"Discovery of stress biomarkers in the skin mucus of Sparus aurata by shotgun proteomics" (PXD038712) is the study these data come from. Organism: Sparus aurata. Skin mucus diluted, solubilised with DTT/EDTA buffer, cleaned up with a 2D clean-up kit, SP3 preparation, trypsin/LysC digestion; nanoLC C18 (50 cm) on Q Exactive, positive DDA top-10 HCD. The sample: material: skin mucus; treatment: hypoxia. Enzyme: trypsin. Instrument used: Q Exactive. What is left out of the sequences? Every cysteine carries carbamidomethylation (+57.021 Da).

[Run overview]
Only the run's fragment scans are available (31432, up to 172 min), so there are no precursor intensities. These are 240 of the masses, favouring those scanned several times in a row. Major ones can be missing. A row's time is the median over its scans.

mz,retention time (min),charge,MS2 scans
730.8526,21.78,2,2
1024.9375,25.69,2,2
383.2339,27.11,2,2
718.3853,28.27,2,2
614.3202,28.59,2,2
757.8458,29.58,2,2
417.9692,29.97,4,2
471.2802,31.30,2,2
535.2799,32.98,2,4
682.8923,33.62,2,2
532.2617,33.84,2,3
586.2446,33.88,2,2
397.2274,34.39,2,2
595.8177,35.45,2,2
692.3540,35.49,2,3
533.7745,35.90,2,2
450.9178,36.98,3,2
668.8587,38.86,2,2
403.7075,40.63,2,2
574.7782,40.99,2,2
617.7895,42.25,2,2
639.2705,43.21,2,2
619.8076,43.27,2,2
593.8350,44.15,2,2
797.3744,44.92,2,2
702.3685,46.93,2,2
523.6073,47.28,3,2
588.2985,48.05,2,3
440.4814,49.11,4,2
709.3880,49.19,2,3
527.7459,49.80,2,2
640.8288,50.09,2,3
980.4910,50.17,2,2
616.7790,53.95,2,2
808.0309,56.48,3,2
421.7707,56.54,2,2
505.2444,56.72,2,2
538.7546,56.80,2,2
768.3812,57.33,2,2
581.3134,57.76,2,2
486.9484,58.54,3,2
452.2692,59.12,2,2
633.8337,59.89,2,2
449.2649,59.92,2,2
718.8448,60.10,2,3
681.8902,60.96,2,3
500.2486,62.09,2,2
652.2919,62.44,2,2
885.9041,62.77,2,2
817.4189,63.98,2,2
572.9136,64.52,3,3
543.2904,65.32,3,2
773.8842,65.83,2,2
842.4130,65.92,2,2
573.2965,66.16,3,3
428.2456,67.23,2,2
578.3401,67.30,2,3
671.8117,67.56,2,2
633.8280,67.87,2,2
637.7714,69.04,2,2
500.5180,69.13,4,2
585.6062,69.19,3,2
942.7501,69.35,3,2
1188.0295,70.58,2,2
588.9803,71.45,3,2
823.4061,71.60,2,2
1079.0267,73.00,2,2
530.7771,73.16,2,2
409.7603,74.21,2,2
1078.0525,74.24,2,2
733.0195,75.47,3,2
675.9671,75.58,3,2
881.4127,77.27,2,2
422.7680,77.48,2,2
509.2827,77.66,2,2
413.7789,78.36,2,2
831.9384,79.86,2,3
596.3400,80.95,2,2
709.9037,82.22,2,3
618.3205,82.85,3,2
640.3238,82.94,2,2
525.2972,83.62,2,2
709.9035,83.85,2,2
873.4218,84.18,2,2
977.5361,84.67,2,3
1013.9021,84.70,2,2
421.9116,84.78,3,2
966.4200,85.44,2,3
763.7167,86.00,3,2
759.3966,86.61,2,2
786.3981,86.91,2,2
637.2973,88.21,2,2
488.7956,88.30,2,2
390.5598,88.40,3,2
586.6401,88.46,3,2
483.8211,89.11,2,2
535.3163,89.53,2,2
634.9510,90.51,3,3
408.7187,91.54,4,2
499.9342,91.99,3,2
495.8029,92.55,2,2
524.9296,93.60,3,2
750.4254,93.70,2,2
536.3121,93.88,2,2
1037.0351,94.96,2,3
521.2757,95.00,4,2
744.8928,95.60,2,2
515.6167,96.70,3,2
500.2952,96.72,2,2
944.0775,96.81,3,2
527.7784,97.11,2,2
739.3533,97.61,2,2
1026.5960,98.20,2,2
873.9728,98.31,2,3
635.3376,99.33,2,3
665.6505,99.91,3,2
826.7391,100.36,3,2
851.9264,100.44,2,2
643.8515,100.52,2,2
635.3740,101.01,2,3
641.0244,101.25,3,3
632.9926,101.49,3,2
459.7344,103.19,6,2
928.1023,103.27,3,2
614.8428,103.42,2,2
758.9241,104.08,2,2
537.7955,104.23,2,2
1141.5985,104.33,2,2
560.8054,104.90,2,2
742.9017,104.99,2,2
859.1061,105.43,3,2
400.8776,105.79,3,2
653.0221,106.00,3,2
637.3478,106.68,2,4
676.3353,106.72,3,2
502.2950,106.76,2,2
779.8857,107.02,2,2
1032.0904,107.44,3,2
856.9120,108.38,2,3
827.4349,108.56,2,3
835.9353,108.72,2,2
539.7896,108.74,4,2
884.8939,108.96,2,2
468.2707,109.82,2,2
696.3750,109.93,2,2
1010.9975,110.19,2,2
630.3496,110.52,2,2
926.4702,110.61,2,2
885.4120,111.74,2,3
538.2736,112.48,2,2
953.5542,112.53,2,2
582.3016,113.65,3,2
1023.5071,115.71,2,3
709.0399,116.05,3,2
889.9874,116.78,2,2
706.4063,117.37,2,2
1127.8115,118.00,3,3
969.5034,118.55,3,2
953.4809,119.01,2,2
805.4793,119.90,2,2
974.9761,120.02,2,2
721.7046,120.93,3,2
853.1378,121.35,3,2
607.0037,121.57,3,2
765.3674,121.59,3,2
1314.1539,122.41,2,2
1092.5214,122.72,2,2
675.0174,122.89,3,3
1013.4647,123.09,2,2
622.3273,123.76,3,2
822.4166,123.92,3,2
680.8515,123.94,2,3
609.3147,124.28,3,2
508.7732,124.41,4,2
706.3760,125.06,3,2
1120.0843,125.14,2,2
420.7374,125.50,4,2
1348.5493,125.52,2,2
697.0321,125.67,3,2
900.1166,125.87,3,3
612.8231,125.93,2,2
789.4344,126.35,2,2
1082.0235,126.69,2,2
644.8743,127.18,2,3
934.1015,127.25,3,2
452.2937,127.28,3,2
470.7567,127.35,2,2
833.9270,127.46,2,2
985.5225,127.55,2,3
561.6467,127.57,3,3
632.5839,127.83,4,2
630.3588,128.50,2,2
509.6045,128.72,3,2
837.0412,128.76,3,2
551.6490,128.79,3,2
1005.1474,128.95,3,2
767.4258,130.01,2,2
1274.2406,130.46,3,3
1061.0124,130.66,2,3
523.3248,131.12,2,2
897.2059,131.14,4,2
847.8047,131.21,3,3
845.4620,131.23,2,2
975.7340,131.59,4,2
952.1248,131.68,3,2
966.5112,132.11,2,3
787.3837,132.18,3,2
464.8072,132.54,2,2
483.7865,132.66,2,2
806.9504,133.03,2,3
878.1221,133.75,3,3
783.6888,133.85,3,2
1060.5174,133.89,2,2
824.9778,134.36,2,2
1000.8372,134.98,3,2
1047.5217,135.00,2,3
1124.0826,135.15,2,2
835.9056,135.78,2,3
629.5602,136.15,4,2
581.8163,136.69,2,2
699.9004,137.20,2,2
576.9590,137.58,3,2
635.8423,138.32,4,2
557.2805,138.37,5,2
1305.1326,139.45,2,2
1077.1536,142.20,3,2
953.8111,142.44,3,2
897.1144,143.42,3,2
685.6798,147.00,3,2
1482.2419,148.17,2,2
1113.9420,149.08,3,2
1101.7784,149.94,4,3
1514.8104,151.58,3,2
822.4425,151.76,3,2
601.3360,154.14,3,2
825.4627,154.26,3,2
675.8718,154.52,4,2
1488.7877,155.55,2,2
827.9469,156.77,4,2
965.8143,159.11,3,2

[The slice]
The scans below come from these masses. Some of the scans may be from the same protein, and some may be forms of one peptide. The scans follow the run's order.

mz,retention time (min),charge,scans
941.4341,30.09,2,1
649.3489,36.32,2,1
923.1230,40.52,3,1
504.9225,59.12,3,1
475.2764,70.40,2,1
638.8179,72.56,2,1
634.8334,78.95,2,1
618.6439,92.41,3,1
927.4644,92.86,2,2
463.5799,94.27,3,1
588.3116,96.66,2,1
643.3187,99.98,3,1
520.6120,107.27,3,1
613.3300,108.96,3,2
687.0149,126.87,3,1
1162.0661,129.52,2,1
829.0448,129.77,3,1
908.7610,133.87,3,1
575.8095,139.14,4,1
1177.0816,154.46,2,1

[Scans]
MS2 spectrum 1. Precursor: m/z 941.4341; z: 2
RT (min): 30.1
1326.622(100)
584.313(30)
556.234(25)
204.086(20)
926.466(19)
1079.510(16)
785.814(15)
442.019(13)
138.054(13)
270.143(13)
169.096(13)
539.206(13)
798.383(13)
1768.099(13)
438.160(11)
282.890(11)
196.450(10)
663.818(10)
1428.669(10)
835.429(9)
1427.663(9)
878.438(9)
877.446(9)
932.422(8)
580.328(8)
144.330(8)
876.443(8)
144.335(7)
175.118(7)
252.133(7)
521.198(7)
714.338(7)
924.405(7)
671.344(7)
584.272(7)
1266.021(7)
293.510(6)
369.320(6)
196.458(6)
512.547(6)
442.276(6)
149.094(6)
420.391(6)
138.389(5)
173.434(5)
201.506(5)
What each peak is:
- y13+, 1326.622
- y5+, 584.313
- b6+, 556.234
- y9+, 926.466
- int. PAT, 270.143
- int. PA, 169.096
- b6-NH3+, 539.206
- y16++, 798.383
- b5-NH3+, 438.160
- y13++, 663.818
- y14+ 13C, 1428.669
- y14+, 1427.663
- precursor-H2O++, 932.422
- y1+, 175.118
- int. PAT-H2O, 252.133
- y14++, 714.338
- y6+, 671.344
Candidates:
#1 DGNPATPSSEGPTSPPSQR: fairly confident
Protein: DNA replication licensing factor MCM4 (MCM4, A0A671UPS9)

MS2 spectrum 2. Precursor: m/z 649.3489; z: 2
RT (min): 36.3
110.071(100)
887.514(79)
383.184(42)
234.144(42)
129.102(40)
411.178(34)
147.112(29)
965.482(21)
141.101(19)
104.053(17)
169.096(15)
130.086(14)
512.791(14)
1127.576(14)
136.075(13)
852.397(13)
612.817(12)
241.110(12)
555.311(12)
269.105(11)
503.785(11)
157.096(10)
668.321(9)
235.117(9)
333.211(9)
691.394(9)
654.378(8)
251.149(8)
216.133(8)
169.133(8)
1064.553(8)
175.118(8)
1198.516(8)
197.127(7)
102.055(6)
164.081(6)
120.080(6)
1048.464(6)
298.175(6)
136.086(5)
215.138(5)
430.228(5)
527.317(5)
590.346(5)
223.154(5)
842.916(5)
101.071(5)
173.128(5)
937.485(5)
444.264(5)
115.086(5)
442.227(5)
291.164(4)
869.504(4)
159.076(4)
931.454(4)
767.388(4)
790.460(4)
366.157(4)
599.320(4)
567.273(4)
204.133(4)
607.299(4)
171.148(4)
What each peak is:
- imm. H, 110.071
- y9+, 887.514
- a4+, 383.184
- y2+, 234.144
- y1-H2O+, 129.102
- b4+, 411.178
- y1+, 147.112
- b10+, 965.482
- imm. M, 104.053
- y1-NH3+, 130.086
- y10++, 512.791
- b9+, 852.397
- int. MH-CO, 241.110
- int. PVTSGL, 555.311
- int. MH, 269.105
- y10-H2O++, 503.785
- int. HP, 235.117
- y3+, 333.211
- y7+, 691.394
- y2-H2O+, 216.133
- int. PV-CO, 169.133
- b11+, 1064.553
- int. PV, 197.127
- int. PVT, 298.175
- y6+, 590.346
- a10+, 937.485
- y9++, 444.264
- a2+, 115.086
- int. PVTSG, 442.227
- y9-H2O+, 869.504
- y8+, 790.460
- int. MHP, 366.157
- b6+, 607.299
Candidates:
#1 AAMHPVTSGLVSK: confident
Protein: Leukotriene A(4) hydrolase (LTA4H, A0A671UFN3)

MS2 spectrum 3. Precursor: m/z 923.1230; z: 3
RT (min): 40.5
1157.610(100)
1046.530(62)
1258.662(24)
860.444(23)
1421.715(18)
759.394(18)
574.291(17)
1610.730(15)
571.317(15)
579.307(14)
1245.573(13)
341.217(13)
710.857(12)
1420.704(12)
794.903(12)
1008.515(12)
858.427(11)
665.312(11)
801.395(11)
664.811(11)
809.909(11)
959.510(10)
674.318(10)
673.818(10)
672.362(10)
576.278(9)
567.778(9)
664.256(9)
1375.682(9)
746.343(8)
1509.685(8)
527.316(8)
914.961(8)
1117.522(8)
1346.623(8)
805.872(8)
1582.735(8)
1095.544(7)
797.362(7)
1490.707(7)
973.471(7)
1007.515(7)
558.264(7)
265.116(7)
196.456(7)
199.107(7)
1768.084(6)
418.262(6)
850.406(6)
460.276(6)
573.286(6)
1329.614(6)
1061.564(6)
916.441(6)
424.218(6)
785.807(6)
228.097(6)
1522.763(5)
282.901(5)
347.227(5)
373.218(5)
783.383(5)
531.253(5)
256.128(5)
What each peak is:
- y11+, 1157.610
- y12+, 1258.662
- y8+, 860.444
- y13+, 1421.715
- y7+, 759.394
- b6+, 574.291
- b17+, 1610.730
- y5+, 571.317
- y11++, 579.307
- b14+, 1245.573
- b15-H2O++ 13C, 665.312
- b15-H2O++, 664.811
- y9+, 959.510
- b15++ 13C, 674.318
- b15++, 673.818
- y6+, 672.362
- b16-H2O++, 746.343
- b16+, 1509.685
- b13+, 1117.522
- b15+, 1346.623
- b17++, 805.872
- a17+, 1582.735
- b17-NH3++, 797.362
- b11+, 973.471
- int. TY, 265.116
- int. TP, 199.107
- b10+, 916.441
- b3-H2O+, 228.097
- y14+, 1522.763
- y3+, 373.218
Candidates:
#1 ASSATRPSSAGSGQTYTPTVTSTPTPTR: confident
Protein: Ensconsin (map7b, A0A671WA85)

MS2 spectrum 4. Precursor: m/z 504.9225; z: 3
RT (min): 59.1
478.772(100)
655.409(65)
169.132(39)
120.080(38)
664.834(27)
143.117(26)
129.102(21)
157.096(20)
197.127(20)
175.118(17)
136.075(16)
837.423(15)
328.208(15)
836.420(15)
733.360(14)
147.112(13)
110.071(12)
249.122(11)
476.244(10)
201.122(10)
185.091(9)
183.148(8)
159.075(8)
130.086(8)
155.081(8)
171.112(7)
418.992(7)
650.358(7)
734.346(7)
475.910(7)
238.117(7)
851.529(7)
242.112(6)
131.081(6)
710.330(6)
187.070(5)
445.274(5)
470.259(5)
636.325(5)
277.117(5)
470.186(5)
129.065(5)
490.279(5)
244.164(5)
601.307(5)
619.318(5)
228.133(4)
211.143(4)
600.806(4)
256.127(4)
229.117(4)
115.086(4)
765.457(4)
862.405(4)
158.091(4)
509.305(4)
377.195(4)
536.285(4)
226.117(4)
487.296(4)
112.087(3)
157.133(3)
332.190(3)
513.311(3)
What each peak is:
- y8++, 478.772
- imm. F, 120.080
- y12++, 664.834
- a2+, 157.096
- y1+, 175.118
- y13+++ 13C, 476.244
- b2+, 185.091
- y13+++, 475.910
- b3+, 242.112
- y8-NH3++, 470.259
- y11++, 636.325
- int. PGAED, 470.186
- y10++ 13C, 601.307
- y10++, 600.806
- y1-NH3+, 158.091
- y9++, 536.285
- int. PGA, 226.117
- imm. R-NH3, 112.087
Candidates:
#1 SPGAEDPGNLRPFR: fairly confident
Protein: Ensconsin (map7b, A0A671WA85)

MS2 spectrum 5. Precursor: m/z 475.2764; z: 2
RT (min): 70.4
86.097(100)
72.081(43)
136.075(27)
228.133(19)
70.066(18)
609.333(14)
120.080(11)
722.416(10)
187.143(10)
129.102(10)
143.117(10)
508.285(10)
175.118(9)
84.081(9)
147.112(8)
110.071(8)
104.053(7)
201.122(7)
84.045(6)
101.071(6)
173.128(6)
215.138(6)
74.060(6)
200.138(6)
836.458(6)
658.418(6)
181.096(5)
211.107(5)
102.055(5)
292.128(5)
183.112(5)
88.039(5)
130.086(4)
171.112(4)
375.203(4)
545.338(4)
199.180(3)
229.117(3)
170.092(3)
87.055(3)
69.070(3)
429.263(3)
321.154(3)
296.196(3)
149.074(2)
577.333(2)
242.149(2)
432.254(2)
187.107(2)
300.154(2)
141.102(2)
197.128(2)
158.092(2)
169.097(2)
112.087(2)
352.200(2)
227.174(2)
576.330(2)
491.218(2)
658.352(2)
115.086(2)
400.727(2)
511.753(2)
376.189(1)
What each peak is:
- imm. L/I, 86.097
- imm. Y, 136.075
- b2+, 228.133
- y5+, 609.333
- y6+, 722.416
- int. IT-CO, 187.143
- int. GI-CO, 143.117
- y4+, 508.285
- y1+, 175.118
- int. IT, 215.138
- imm. T, 74.060
- a2+, 200.138
- y7+, 836.458
- b2-NH3+, 211.107
- int. GI, 171.112
- imm. N, 87.055
- y2-NH3+, 321.154
- int. IT-H2O, 197.128
- y1-NH3+, 158.092
- imm. R-NH3, 112.087
Candidates:
#1 INITGIYR: confident
Protein: DNA replication licensing factor MCM4 (MCM4, A0A671UPS9)

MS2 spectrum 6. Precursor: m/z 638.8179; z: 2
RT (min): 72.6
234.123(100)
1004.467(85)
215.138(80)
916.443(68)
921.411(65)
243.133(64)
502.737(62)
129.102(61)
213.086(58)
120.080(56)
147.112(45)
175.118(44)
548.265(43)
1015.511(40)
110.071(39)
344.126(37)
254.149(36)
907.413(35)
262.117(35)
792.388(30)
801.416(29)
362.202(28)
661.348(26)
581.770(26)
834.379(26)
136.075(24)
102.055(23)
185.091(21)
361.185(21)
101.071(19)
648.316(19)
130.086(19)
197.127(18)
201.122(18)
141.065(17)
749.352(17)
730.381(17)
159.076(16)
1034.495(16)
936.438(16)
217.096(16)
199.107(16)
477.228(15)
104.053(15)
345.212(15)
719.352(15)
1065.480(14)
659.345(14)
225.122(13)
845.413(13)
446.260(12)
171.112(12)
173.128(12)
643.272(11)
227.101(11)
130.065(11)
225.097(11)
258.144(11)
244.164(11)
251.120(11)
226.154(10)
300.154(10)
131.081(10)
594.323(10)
What each peak is:
- a2+, 234.123
- y8+, 916.443
- imm. F, 120.080
- y1+, 175.118
- y9+, 1015.511
- b2+, 262.117
- y7+, 801.416
- imm. E, 102.055
- b3+, 361.185
- imm. Q, 101.071
- y6+, 730.381
- y5+, 659.345
Candidates:
#1 NFVDAANQLER: confident
Protein: Centromere/kinetochore protein zw10 homolog (ZW10, A0A671YAR2)
Probable co-eluting peptide: GTIPDMIADSQK [z=2] - y1+ 147.112, b2+ 159.076, y3+ 362.202, y4+ 477.228, y5+ 548.265, y6+ 661.348, y7+ 792.388, y8+ 907.413, y9+ 1004.467

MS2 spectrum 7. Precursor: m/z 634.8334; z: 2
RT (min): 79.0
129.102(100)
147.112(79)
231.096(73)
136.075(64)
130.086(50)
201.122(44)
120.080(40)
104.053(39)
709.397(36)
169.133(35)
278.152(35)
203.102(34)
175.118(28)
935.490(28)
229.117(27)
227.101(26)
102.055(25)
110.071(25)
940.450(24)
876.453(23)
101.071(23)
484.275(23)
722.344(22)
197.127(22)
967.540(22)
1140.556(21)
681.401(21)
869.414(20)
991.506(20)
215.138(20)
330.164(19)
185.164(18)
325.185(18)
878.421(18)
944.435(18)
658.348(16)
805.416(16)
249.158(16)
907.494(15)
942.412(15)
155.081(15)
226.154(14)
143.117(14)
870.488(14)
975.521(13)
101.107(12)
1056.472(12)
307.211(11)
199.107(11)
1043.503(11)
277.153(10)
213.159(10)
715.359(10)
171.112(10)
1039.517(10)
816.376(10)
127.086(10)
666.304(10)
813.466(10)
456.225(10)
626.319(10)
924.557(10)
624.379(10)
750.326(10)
What each peak is:
- y1-H2O+, 129.102
- y1+, 147.112
- imm. Y, 136.075
- y1-NH3+, 130.086
- imm. M, 104.053
- y2+, 278.152
- imm. Q, 101.071
- y9+, 1140.556
- b8+, 991.506
- int. PVQ, 325.185
- b7+, 878.421
- y7+, 944.435
- b2+, 226.154
- a1+, 101.107
- b3-H2O+, 307.211
- y8+, 1043.503
- b6+, 715.359
- y6+, 816.376
- int. PVQM, 456.225
- precursor-NH3++, 626.319
- int. PVQMMY, 750.326
Candidates:
#1 KPVQMMYLMK: confident
Protein: Leukocyte elastase inhibitor (SERPINB1, A0A671VW89)

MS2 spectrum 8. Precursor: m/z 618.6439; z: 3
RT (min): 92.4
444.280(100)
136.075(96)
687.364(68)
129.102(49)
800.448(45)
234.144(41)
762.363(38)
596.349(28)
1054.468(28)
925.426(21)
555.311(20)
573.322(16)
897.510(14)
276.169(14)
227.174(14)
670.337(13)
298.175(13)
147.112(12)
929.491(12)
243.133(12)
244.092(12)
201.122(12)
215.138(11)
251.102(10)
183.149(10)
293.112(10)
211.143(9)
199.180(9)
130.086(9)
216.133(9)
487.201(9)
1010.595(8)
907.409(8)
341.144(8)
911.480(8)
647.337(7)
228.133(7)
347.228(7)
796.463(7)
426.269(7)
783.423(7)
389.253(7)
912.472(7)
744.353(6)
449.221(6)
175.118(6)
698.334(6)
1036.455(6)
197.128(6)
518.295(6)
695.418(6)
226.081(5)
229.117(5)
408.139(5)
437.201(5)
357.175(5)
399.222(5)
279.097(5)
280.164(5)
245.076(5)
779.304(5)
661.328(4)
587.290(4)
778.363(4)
What each peak is:
- y4+, 444.280
- imm. Y, 136.075
- y6+, 687.364
- y1-H2O+, 129.102
- y7+, 800.448
- y2+, 234.144
- b6+, 762.363
- b8+, 1054.468
- b7+, 925.426
- y5-H2O+, 555.311
- y5+, 573.322
- b2+, 276.169
- y6-NH3+, 670.337
- int. PLS, 298.175
- y1+, 147.112
- y8+, 929.491
- int. LE, 243.133
- int. NE, 244.092
- int. LS, 201.122
- int. LE-CO, 215.138
- int. DY-CO, 251.102
- int. PL-CO, 183.149
- int. YE, 293.112
- int. PL, 211.143
- y1-NH3+, 130.086
- y2-H2O+, 216.133
- int. LEED, 487.201
- b7-H2O+, 907.409
- int. NEP, 341.144
- y8-H2O+, 911.480
- b5+, 647.337
- int. LN, 228.133
- y3+, 347.228
- y4-H2O+, 426.269
- y7-NH3+, 783.423
- b3+, 389.253
- y8-NH3+, 912.472
- b6-H2O+, 744.353
- b8-H2O+, 1036.455
- b4+, 518.295
- int. NE-H2O, 226.081
- int. EDY, 408.139
- int. ELN, 357.175
- int. DY, 279.097
- int. PLS-H2O, 280.164
- int. ED, 245.076
Candidates:
#1 FKLEEDYELNEPLSK: confident
Protein: Leukocyte elastase inhibitor (SERPINB1, A0A671VW89)

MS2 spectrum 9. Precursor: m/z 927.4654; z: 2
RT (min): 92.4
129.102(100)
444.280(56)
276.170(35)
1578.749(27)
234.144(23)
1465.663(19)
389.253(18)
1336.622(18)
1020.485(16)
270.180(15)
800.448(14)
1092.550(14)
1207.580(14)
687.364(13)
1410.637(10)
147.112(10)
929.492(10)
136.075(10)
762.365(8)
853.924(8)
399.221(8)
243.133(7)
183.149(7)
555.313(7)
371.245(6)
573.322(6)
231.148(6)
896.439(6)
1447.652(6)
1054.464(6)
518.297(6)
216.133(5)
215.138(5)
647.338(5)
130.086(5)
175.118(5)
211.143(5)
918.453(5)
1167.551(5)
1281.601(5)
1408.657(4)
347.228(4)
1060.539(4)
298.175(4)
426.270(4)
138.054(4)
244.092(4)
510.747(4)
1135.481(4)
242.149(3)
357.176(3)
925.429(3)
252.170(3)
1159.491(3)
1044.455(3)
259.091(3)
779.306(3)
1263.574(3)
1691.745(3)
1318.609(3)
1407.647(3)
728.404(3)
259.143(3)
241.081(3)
The same neutral mass as scan 8, at another charge and at about the same time. The peaks in common include scan 8's y1+, y2+, y3+, y4+, y5+, y6+, y7+ and y8+.
What each peak is:
- y1-H2O+, 129.102
- y4+, 444.280
- b2+, 276.170
- y13+, 1578.749
- y2+, 234.144
- y12+, 1465.663
- b3+, 389.253
- y11+, 1336.622
- y7+, 800.448
- y9+, 1092.550
- y10+, 1207.580
- y6+, 687.364
- b11+, 1410.637
- y1+, 147.112
- y8+, 929.492
- imm. Y, 136.075
- b6+, 762.365
- y14++, 853.924
- int. LE, 243.133
- int. PL-CO, 183.149
- y5-H2O+, 555.313
- b3-H2O+, 371.245
- y5+, 573.322
- y12-H2O+, 1447.652
- b8+, 1054.464
- b4+, 518.297
- y2-H2O+, 216.133
- int. LE-CO, 215.138
- b5+, 647.338
- y1-NH3+, 130.086
- int. PL, 211.143
- precursor-H2O++, 918.453
- b9+, 1167.551
- b10+, 1281.601
- y3+, 347.228
- int. PLS, 298.175
- y4-H2O+, 426.270
- int. NE, 244.092
- int. ELN, 357.176
- b7+, 925.429
- int. EE, 259.091
- b10-H2O+, 1263.574
- y11-H2O+, 1318.609
- b2-NH3+, 259.143
- int. EE-H2O, 241.081
Candidates:
#1 FKLEEDYELNEPLSK: confident
Protein: Leukocyte elastase inhibitor (SERPINB1, A0A671VW89)

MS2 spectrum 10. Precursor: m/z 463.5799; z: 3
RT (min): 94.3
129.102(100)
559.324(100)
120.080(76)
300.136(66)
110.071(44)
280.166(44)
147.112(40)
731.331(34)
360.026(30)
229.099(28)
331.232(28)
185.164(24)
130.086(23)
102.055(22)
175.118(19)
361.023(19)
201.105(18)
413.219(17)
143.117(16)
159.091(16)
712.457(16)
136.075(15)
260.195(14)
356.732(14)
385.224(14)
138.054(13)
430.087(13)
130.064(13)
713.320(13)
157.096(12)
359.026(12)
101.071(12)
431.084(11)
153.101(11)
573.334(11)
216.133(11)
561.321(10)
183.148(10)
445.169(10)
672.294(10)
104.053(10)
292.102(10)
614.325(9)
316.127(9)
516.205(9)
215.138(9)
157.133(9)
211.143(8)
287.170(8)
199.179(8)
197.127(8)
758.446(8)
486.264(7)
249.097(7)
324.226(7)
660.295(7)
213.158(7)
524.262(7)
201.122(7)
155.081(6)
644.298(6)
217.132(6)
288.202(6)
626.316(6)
What each peak is:
- y1-H2O+, 129.102
- y5+, 559.324
- int. PMA, 300.136
- y5++, 280.166
- y1+, 147.112
- b6+, 731.331
- y3+, 331.232
- y1-NH3+, 130.086
- imm. E, 102.055
- int. PMAL, 413.219
- imm. W, 159.091
- y2+, 260.195
- b6-H2O+, 713.320
- b2+, 216.133
- int. WEE, 445.169
- imm. M, 104.053
- int. WEEA, 516.205
- b5+, 660.295
Candidates:
#1 SKWEEAVPMALK: confident
Protein: Leukotriene A(4) hydrolase (LTA4H, A0A671UFN3)

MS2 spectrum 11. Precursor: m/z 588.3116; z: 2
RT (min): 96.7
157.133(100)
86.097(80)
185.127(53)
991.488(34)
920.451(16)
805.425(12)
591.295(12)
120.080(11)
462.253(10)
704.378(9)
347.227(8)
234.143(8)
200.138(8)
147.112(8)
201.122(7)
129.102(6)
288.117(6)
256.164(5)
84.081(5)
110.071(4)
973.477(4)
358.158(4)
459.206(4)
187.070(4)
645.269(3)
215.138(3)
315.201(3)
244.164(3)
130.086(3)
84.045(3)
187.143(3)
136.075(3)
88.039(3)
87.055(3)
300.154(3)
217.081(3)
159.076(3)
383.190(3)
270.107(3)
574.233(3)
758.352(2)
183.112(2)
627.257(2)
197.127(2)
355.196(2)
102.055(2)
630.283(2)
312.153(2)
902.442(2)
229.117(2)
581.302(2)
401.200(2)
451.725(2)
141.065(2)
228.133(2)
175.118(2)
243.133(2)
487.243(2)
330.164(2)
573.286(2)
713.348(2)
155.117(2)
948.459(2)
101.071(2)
What each peak is:
- a2+, 157.133
- imm. L/I, 86.097
- b2+, 185.127
- y9+, 991.488
- y8+, 920.451
- y7+, 805.425
- y5+, 591.295
- y4+, 462.253
- y6+, 704.378
- y3+, 347.227
- y2+, 234.143
- y1+, 147.112
- int. LS, 201.122
- y1-H2O+, 129.102
- int. ADT, 288.117
- b3+, 256.164
- imm. K-NH3, 84.081
- y9-H2O+, 973.477
- int. LED, 358.158
- int. DTLE, 459.206
- int. AD, 187.070
- int. TL, 215.138
- y1-NH3+, 130.086
- imm. E-H2O, 84.045
- int. TL-CO, 187.143
- imm. D, 88.039
- int. LAD, 300.154
- int. DT, 217.081
- int. AD-CO, 159.076
- int. ADT-H2O, 270.107
- int. LS-H2O, 183.112
- int. TL-H2O, 197.127
- imm. E, 102.055
- int. DTL-H2O, 312.153
- y8-H2O+, 902.442
- int. DL, 229.117
- int. LADT, 401.200
- y8-H2O++, 451.725
- int. LE, 243.133
- y9-H2O++, 487.243
- int. DTL, 330.164
- y5-H2O+, 573.286
Candidates:
#1 ALADTLEDLSK: confident
Protein: Pyrin domain-containing protein (A0A671VE10)

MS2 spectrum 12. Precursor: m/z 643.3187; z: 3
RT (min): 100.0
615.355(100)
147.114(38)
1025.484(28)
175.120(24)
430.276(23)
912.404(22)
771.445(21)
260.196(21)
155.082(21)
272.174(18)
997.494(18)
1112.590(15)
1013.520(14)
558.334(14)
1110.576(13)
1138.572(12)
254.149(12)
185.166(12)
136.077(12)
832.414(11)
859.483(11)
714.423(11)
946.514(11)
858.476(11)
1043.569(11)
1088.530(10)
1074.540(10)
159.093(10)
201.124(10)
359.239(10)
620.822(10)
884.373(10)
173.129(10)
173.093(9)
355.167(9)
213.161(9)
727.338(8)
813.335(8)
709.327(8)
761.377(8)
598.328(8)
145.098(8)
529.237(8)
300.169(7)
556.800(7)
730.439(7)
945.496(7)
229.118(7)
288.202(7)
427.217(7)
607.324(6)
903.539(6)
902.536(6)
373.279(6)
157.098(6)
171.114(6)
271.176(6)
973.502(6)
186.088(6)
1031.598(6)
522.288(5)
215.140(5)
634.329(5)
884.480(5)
What each peak is:
- y6+, 615.355
- y1+, 175.120
- y4+, 430.276
- y8+, 771.445
- a2+, 272.174
- y5+, 558.334
- y9+ 13C, 859.483
- y7+, 714.423
- y9+, 858.476
- y11+, 1088.530
- imm. W, 159.093
- y3+, 359.239
- b6+, 727.338
- b6-H2O+, 709.327
- y6-NH3+, 598.328
- b4+, 529.237
- b2+, 300.169
- y2+, 288.202
- int. PTID, 427.217
- y2-NH3+, 271.176
- y10+, 973.502
Candidates:
#1 WIDNPTIDDSGVGQAAIR: confident
Protein: Vinculin (VCL, A0A671YIS2)
Probable co-eluting peptide: LVELAEALESGR [z=2] - b2+ 213.161, y7+ 761.377, y8+ 832.414, y9+ 945.496, y10+ 1074.540

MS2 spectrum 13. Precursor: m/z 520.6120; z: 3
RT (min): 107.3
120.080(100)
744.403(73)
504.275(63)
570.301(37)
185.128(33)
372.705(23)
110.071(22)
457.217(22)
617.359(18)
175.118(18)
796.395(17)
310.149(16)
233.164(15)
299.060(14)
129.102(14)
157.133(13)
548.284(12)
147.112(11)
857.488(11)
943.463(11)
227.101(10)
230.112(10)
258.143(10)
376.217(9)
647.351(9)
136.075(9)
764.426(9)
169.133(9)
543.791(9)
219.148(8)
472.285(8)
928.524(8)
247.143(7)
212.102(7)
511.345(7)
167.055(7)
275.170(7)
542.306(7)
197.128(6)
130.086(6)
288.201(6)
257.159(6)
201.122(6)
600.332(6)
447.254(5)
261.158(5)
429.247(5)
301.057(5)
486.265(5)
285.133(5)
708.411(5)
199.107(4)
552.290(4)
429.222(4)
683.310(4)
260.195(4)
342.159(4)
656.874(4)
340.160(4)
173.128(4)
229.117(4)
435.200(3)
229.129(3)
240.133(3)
What each peak is:
- imm. F, 120.080
- y5+, 504.275
- b5+, 570.301
- imm. H, 110.071
- b4+, 457.217
- y6+, 617.359
- b7+, 796.395
- b3+, 310.149
- int. FL-CO, 233.164
- y1-H2O+, 129.102
- b10-H2O++, 548.284
- y1+, 147.112
- b8+, 943.463
- int. PE, 227.101
- int. TQ, 230.112
- y2-NH3+, 258.143
- y3+, 376.217
- y7+, 764.426
- y10-NH3++, 543.791
- int. TQ-H2O, 212.102
- y2+, 275.170
- a5+, 542.306
- y1-NH3+, 130.086
- y2-H2O+, 257.159
- y6-NH3+, 600.332
- y4+, 447.254
- int. FL, 261.158
- y4-H2O+, 429.247
- y5-H2O+, 486.265
- int. HF, 285.133
- int. PE-CO, 199.107
- b5-H2O+, 552.290
- a4+, 429.222
Candidates:
#1 TAHFLPEFLGATQK: confident
Protein: Leukocyte elastase inhibitor (SERPINB1, A0A671VW89)

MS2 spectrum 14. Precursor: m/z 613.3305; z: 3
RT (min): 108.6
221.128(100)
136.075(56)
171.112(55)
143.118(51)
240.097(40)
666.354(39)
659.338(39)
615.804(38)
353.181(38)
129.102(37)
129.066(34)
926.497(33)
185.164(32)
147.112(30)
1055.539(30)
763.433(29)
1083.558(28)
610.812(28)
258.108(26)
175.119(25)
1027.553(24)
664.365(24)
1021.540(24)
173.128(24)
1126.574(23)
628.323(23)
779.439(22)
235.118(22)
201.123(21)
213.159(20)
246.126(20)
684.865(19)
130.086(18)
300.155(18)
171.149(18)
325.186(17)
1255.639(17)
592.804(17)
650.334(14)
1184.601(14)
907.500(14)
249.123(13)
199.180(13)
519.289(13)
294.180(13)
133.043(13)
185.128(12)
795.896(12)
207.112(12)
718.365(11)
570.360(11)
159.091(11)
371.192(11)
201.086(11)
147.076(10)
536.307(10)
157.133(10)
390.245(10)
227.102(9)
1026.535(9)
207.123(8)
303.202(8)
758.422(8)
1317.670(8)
What each peak is:
- imm. Y, 136.075
- b2-H2O+, 240.097
- y5+, 666.354
- b3-H2O+, 353.181
- b2+, 258.108
- y1+, 175.119
- y8+, 1021.540
- y10++, 628.323
- y6+, 779.439
- y11++, 684.865
- y10+, 1255.639
- y9++, 592.804
- y9+, 1184.601
- y7+, 907.500
- y4+, 519.289
- b3+, 371.192
- y3+, 390.245
Candidates:
#1 EQLVIAYNQLFESKR: confident
Protein: peptidylprolyl isomerase (FKBP3, A0A671YNT9)
Probable co-eluting peptide: TFCIPHGGGGPGMGPIGVK [z=3] - y1+ 147.112, b2+ 249.123, y3+ 303.202, y6+ 570.360, y8+ 758.422, y12+ 1026.535, y13+ 1083.558, y15+ 1317.670

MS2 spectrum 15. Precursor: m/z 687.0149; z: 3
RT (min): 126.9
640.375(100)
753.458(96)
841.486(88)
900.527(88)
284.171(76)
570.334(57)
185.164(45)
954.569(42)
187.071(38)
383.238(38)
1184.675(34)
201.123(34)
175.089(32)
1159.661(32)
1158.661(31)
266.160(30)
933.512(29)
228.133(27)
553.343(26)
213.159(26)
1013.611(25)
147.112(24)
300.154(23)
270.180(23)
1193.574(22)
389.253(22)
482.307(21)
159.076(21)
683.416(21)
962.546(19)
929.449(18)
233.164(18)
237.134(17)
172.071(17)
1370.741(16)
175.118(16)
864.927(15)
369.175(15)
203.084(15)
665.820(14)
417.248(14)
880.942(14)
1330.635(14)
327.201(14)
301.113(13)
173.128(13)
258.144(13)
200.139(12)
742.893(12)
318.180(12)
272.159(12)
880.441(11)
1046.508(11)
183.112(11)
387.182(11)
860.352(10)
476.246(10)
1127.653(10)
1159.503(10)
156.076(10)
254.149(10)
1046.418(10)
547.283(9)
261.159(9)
What each peak is:
- y6+, 640.375
- y7+, 753.458
- y8+, 900.527
- y2+, 284.171
- b2+, 187.071
- y3+, 383.238
- y11+, 1184.675
- int. LS, 201.123
- y2-H2O+, 266.160
- int. NL, 228.133
- y5+, 553.343
- y9+, 1013.611
- y1+, 147.112
- b3+, 300.154
- int. AVV, 270.180
- y4+, 482.307
- a2+, 159.076
- int. LF-CO, 233.164
- int. VH, 237.134
- int. NG, 172.071
- y13+, 1370.741
- b4-H2O+, 369.175
- y17++ 13C, 880.942
- int. NGE, 301.113
- int. LS-CO, 173.128
- int. LSG, 258.144
- int. NL-CO, 200.139
- y14++, 742.893
- a3+, 272.159
- y17++, 880.441
- int. LS-H2O, 183.112
- b4+, 387.182
- y10+, 1127.653
- b12+, 1159.503
- b11+, 1046.418
- int. LF, 261.159
Candidates:
#1 ADLSGMNGEGNLFLSAVVHK: confident
Protein: Leukocyte elastase inhibitor (SERPINB1, A0A671VW89)

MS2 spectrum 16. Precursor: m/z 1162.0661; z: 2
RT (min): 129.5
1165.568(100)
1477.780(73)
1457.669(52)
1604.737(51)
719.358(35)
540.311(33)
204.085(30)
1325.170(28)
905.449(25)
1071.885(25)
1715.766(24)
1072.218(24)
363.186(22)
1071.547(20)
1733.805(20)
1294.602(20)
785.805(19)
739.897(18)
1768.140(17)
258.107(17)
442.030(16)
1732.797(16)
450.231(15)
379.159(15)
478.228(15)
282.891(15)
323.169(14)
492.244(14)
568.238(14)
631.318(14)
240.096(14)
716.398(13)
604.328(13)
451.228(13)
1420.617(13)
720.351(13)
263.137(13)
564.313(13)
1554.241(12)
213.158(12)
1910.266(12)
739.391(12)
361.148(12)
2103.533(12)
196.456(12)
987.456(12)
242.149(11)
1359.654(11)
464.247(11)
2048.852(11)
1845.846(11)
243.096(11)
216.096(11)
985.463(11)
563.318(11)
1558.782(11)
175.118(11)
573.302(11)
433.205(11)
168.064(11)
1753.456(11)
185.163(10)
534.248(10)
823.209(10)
What each peak is:
- y10+, 1165.568
- y12+, 1457.669
- b14+, 1604.737
- b7+, 719.358
- y8+, 905.449
- y14-NH3+, 1715.766
- y3+, 363.186
- y14+ 13C, 1733.805
- y11+, 1294.602
- y14+, 1732.797
- a5+, 450.231
- int. YGSA, 379.159
- b5+, 478.228
- int. QFYE, 568.238
- y5+, 604.328
- b2+, 263.137
- int. GSA, 216.096
- b6-H2O+, 573.302
Candidates:
#1 VYGSAIQFYEPYSVDQLSEK: fairly confident
Protein: DENN domain containing 4C (DENND4C, A0A671YX40)

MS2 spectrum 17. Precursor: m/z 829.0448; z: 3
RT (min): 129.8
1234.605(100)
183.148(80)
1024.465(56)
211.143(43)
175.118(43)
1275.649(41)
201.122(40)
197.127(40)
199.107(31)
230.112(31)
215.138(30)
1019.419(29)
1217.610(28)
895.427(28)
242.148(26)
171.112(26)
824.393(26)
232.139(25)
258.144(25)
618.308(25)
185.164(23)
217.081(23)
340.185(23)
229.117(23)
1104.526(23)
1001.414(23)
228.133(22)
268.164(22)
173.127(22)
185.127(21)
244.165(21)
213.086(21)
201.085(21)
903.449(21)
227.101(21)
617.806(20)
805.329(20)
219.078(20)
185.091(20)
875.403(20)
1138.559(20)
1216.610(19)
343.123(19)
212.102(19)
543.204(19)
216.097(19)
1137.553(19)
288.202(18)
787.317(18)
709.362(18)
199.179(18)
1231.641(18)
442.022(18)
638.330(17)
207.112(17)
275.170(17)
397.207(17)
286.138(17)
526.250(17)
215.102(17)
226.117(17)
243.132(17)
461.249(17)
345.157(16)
What each peak is:
- y10+, 1234.605
- y8+, 1024.465
- b2+, 230.112
- b10+, 1019.419
- y7+, 895.427
- y6+, 824.393
- y2-NH3+, 258.144
- y10++ 13C, 618.308
- int. PIE, 340.185
- b10-H2O+, 1001.414
- b2-NH3+, 213.086
- y10++, 617.806
- b8+, 805.329
- y9+ 13C, 1138.559
- b2-H2O+, 212.102
- b5-NH3+, 543.204
- y9+, 1137.553
- b8-H2O+, 787.317
- y5+, 709.362
- y2+, 275.170
- int. AVD, 286.138
- int. PIEAD, 526.250
- y3+, 461.249
Candidates:
#1 QTSQDSSAVDMTPIEADFTWQK: confident
Protein: DENN domain containing 4C (DENND4C, A0A671YX40)

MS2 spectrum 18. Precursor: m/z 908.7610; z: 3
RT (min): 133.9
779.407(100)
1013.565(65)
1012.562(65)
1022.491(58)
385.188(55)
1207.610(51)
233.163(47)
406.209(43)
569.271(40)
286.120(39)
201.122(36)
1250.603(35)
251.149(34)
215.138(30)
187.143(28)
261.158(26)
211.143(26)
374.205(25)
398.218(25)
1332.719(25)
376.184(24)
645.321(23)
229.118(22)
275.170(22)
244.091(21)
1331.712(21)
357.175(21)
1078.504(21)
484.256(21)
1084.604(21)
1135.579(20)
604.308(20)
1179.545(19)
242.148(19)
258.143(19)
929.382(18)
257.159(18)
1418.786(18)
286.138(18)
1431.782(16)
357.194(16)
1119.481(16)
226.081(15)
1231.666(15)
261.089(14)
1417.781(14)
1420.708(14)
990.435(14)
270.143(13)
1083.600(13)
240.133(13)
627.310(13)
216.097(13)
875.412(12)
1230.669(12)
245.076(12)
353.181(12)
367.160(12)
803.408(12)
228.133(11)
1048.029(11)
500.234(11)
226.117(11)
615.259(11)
What each peak is:
- y6+, 779.407
- y8+, 1022.491
- a2+, 233.163
- y3+, 406.209
- y4+, 569.271
- y10+, 1250.603
- b2+, 261.158
- int. PLY, 374.205
- b3+, 376.184
- b6+, 645.321
- y2+, 275.170
- int. LNE, 357.175
- y9+, 1135.579
- int. AGL, 242.148
- y2-NH3+, 258.143
- y2-H2O+, 257.159
- int. GLD, 286.138
- b10+, 1119.481
- y12+, 1420.708
- b9+, 990.435
- int. PTA, 270.143
- b6-H2O+, 627.310
- b8+, 875.412
- int. PTATE, 500.234
- int. PTATED, 615.259
Candidates:
#1 FIDPTATEDENAGLDLNEPLYMQK: confident
Protein: DNA replication licensing factor MCM4 (MCM4, A0A671UPS9)

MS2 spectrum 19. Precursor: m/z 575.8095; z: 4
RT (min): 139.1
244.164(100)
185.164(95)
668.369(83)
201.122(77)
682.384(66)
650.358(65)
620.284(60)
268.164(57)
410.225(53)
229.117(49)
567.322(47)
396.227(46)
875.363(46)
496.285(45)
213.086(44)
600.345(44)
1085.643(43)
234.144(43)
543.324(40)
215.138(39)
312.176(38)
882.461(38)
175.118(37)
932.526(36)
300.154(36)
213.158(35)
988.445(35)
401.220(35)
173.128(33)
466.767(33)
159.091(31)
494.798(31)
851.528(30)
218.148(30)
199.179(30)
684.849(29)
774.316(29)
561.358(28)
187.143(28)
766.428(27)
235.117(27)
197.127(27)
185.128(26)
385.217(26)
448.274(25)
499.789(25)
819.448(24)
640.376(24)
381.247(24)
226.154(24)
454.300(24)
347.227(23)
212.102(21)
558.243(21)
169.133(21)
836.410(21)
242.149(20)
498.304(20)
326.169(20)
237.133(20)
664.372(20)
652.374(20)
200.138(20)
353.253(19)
What each peak is:
- b6+, 682.384
- int. LPG, 268.164
- b7++, 410.225
- y7+, 875.363
- b11++, 600.345
- b8+, 932.526
- y8+, 988.445
- b7-H2O++, 401.220
- b8++, 466.767
- y12++, 684.849
- y6+, 774.316
- b3+, 385.217
- b7+, 819.448
- int. LPGL, 381.247
- y4+, 558.243
- b4+, 498.304
- int. DLP, 326.169
- b6-H2O+, 664.372
Candidates:
#1 RLDLPSHLPGLILTSEHCNK: confident
Protein: DENN domain containing 4C (DENND4C, A0A671YX40)

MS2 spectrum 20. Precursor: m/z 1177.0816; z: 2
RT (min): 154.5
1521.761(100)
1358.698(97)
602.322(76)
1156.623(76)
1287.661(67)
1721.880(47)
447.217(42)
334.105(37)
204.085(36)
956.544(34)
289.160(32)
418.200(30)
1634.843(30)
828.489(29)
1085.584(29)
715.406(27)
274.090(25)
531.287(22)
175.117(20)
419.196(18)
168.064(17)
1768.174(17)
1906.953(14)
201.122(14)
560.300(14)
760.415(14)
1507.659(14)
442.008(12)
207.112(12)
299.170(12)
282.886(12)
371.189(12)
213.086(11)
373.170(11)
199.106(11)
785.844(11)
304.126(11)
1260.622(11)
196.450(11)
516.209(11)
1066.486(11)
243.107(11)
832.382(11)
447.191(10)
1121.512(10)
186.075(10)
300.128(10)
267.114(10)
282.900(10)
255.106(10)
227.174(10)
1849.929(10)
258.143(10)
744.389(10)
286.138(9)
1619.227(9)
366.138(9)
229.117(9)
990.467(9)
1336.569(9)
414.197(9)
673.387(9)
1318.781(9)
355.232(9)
What each peak is: no assignments
Candidates: no reliable match

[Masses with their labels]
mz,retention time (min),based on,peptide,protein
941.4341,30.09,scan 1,DGNPATPSSEGPTSPPSQR,MCM4
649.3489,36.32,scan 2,AAMHPVTSGLVSK,LTA4H
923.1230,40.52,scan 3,ASSATRPSSAGSGQTYTPTVTSTPTPTR,map7b
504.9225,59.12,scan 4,SPGAEDPGNLRPFR,map7b
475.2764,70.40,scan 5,INITGIYR,MCM4
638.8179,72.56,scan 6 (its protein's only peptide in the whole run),NFVDAANQLER,ZW10 (rests on one peptide)
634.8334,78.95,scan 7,KPVQMMYLMK,SERPINB1
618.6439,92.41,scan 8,FKLEEDYELNEPLSK,SERPINB1
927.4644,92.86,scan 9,FKLEEDYELNEPLSK,SERPINB1
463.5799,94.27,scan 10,SKWEEAVPMALK,LTA4H
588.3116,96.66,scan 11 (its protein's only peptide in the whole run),ALADTLEDLSK,Pyrin domain-containing protein (A0A671VE10) (rests on one peptide)
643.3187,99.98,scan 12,WIDNPTIDDSGVGQAAIR,VCL
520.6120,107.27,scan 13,TAHFLPEFLGATQK,SERPINB1
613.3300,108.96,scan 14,EQLVIAYNQLFESKR,FKBP3
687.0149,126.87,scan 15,ADLSGMNGEGNLFLSAVVHK,SERPINB1
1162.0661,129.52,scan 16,VYGSAIQFYEPYSVDQLSEK,DENND4C
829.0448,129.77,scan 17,QTSQDSSAVDMTPIEADFTWQK,DENND4C
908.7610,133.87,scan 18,FIDPTATEDENAGLDLNEPLYMQK,MCM4
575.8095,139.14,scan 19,RLDLPSHLPGLILTSEHCNK,DENND4C
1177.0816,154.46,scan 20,unassigned,-

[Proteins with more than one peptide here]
- Scans 1, 5 and 18: 3 peptides of DNA replication licensing factor MCM4 (MCM4, A0A671UPS9). These scans cover residues 15-33, 168-191 and 383-390 of its 859 residues.
- Scans 2 and 10: 2 peptides of Leukotriene A(4) hydrolase (LTA4H, A0A671UFN3). These scans cover residues 543-554 and 591-603 of its 615 residues.
- Scans 3 and 4: 2 peptides of Ensconsin (map7b, A0A671WA85). These scans cover residues 69-96 and 494-507 of its 682 residues.
- Scans 7, 8, 9, 13 and 15: 4 peptides of Leukocyte elastase inhibitor (SERPINB1, A0A671VW89). These scans cover residues 154-167, 250-259, 334-348 and 360-379 of its 437 residues.
- Scans 16, 17 and 19: 3 peptides of DENN domain containing 4C (DENND4C, A0A671YX40). These scans cover residues 265-284, 532-553 and 1745-1764 of its 1925 residues.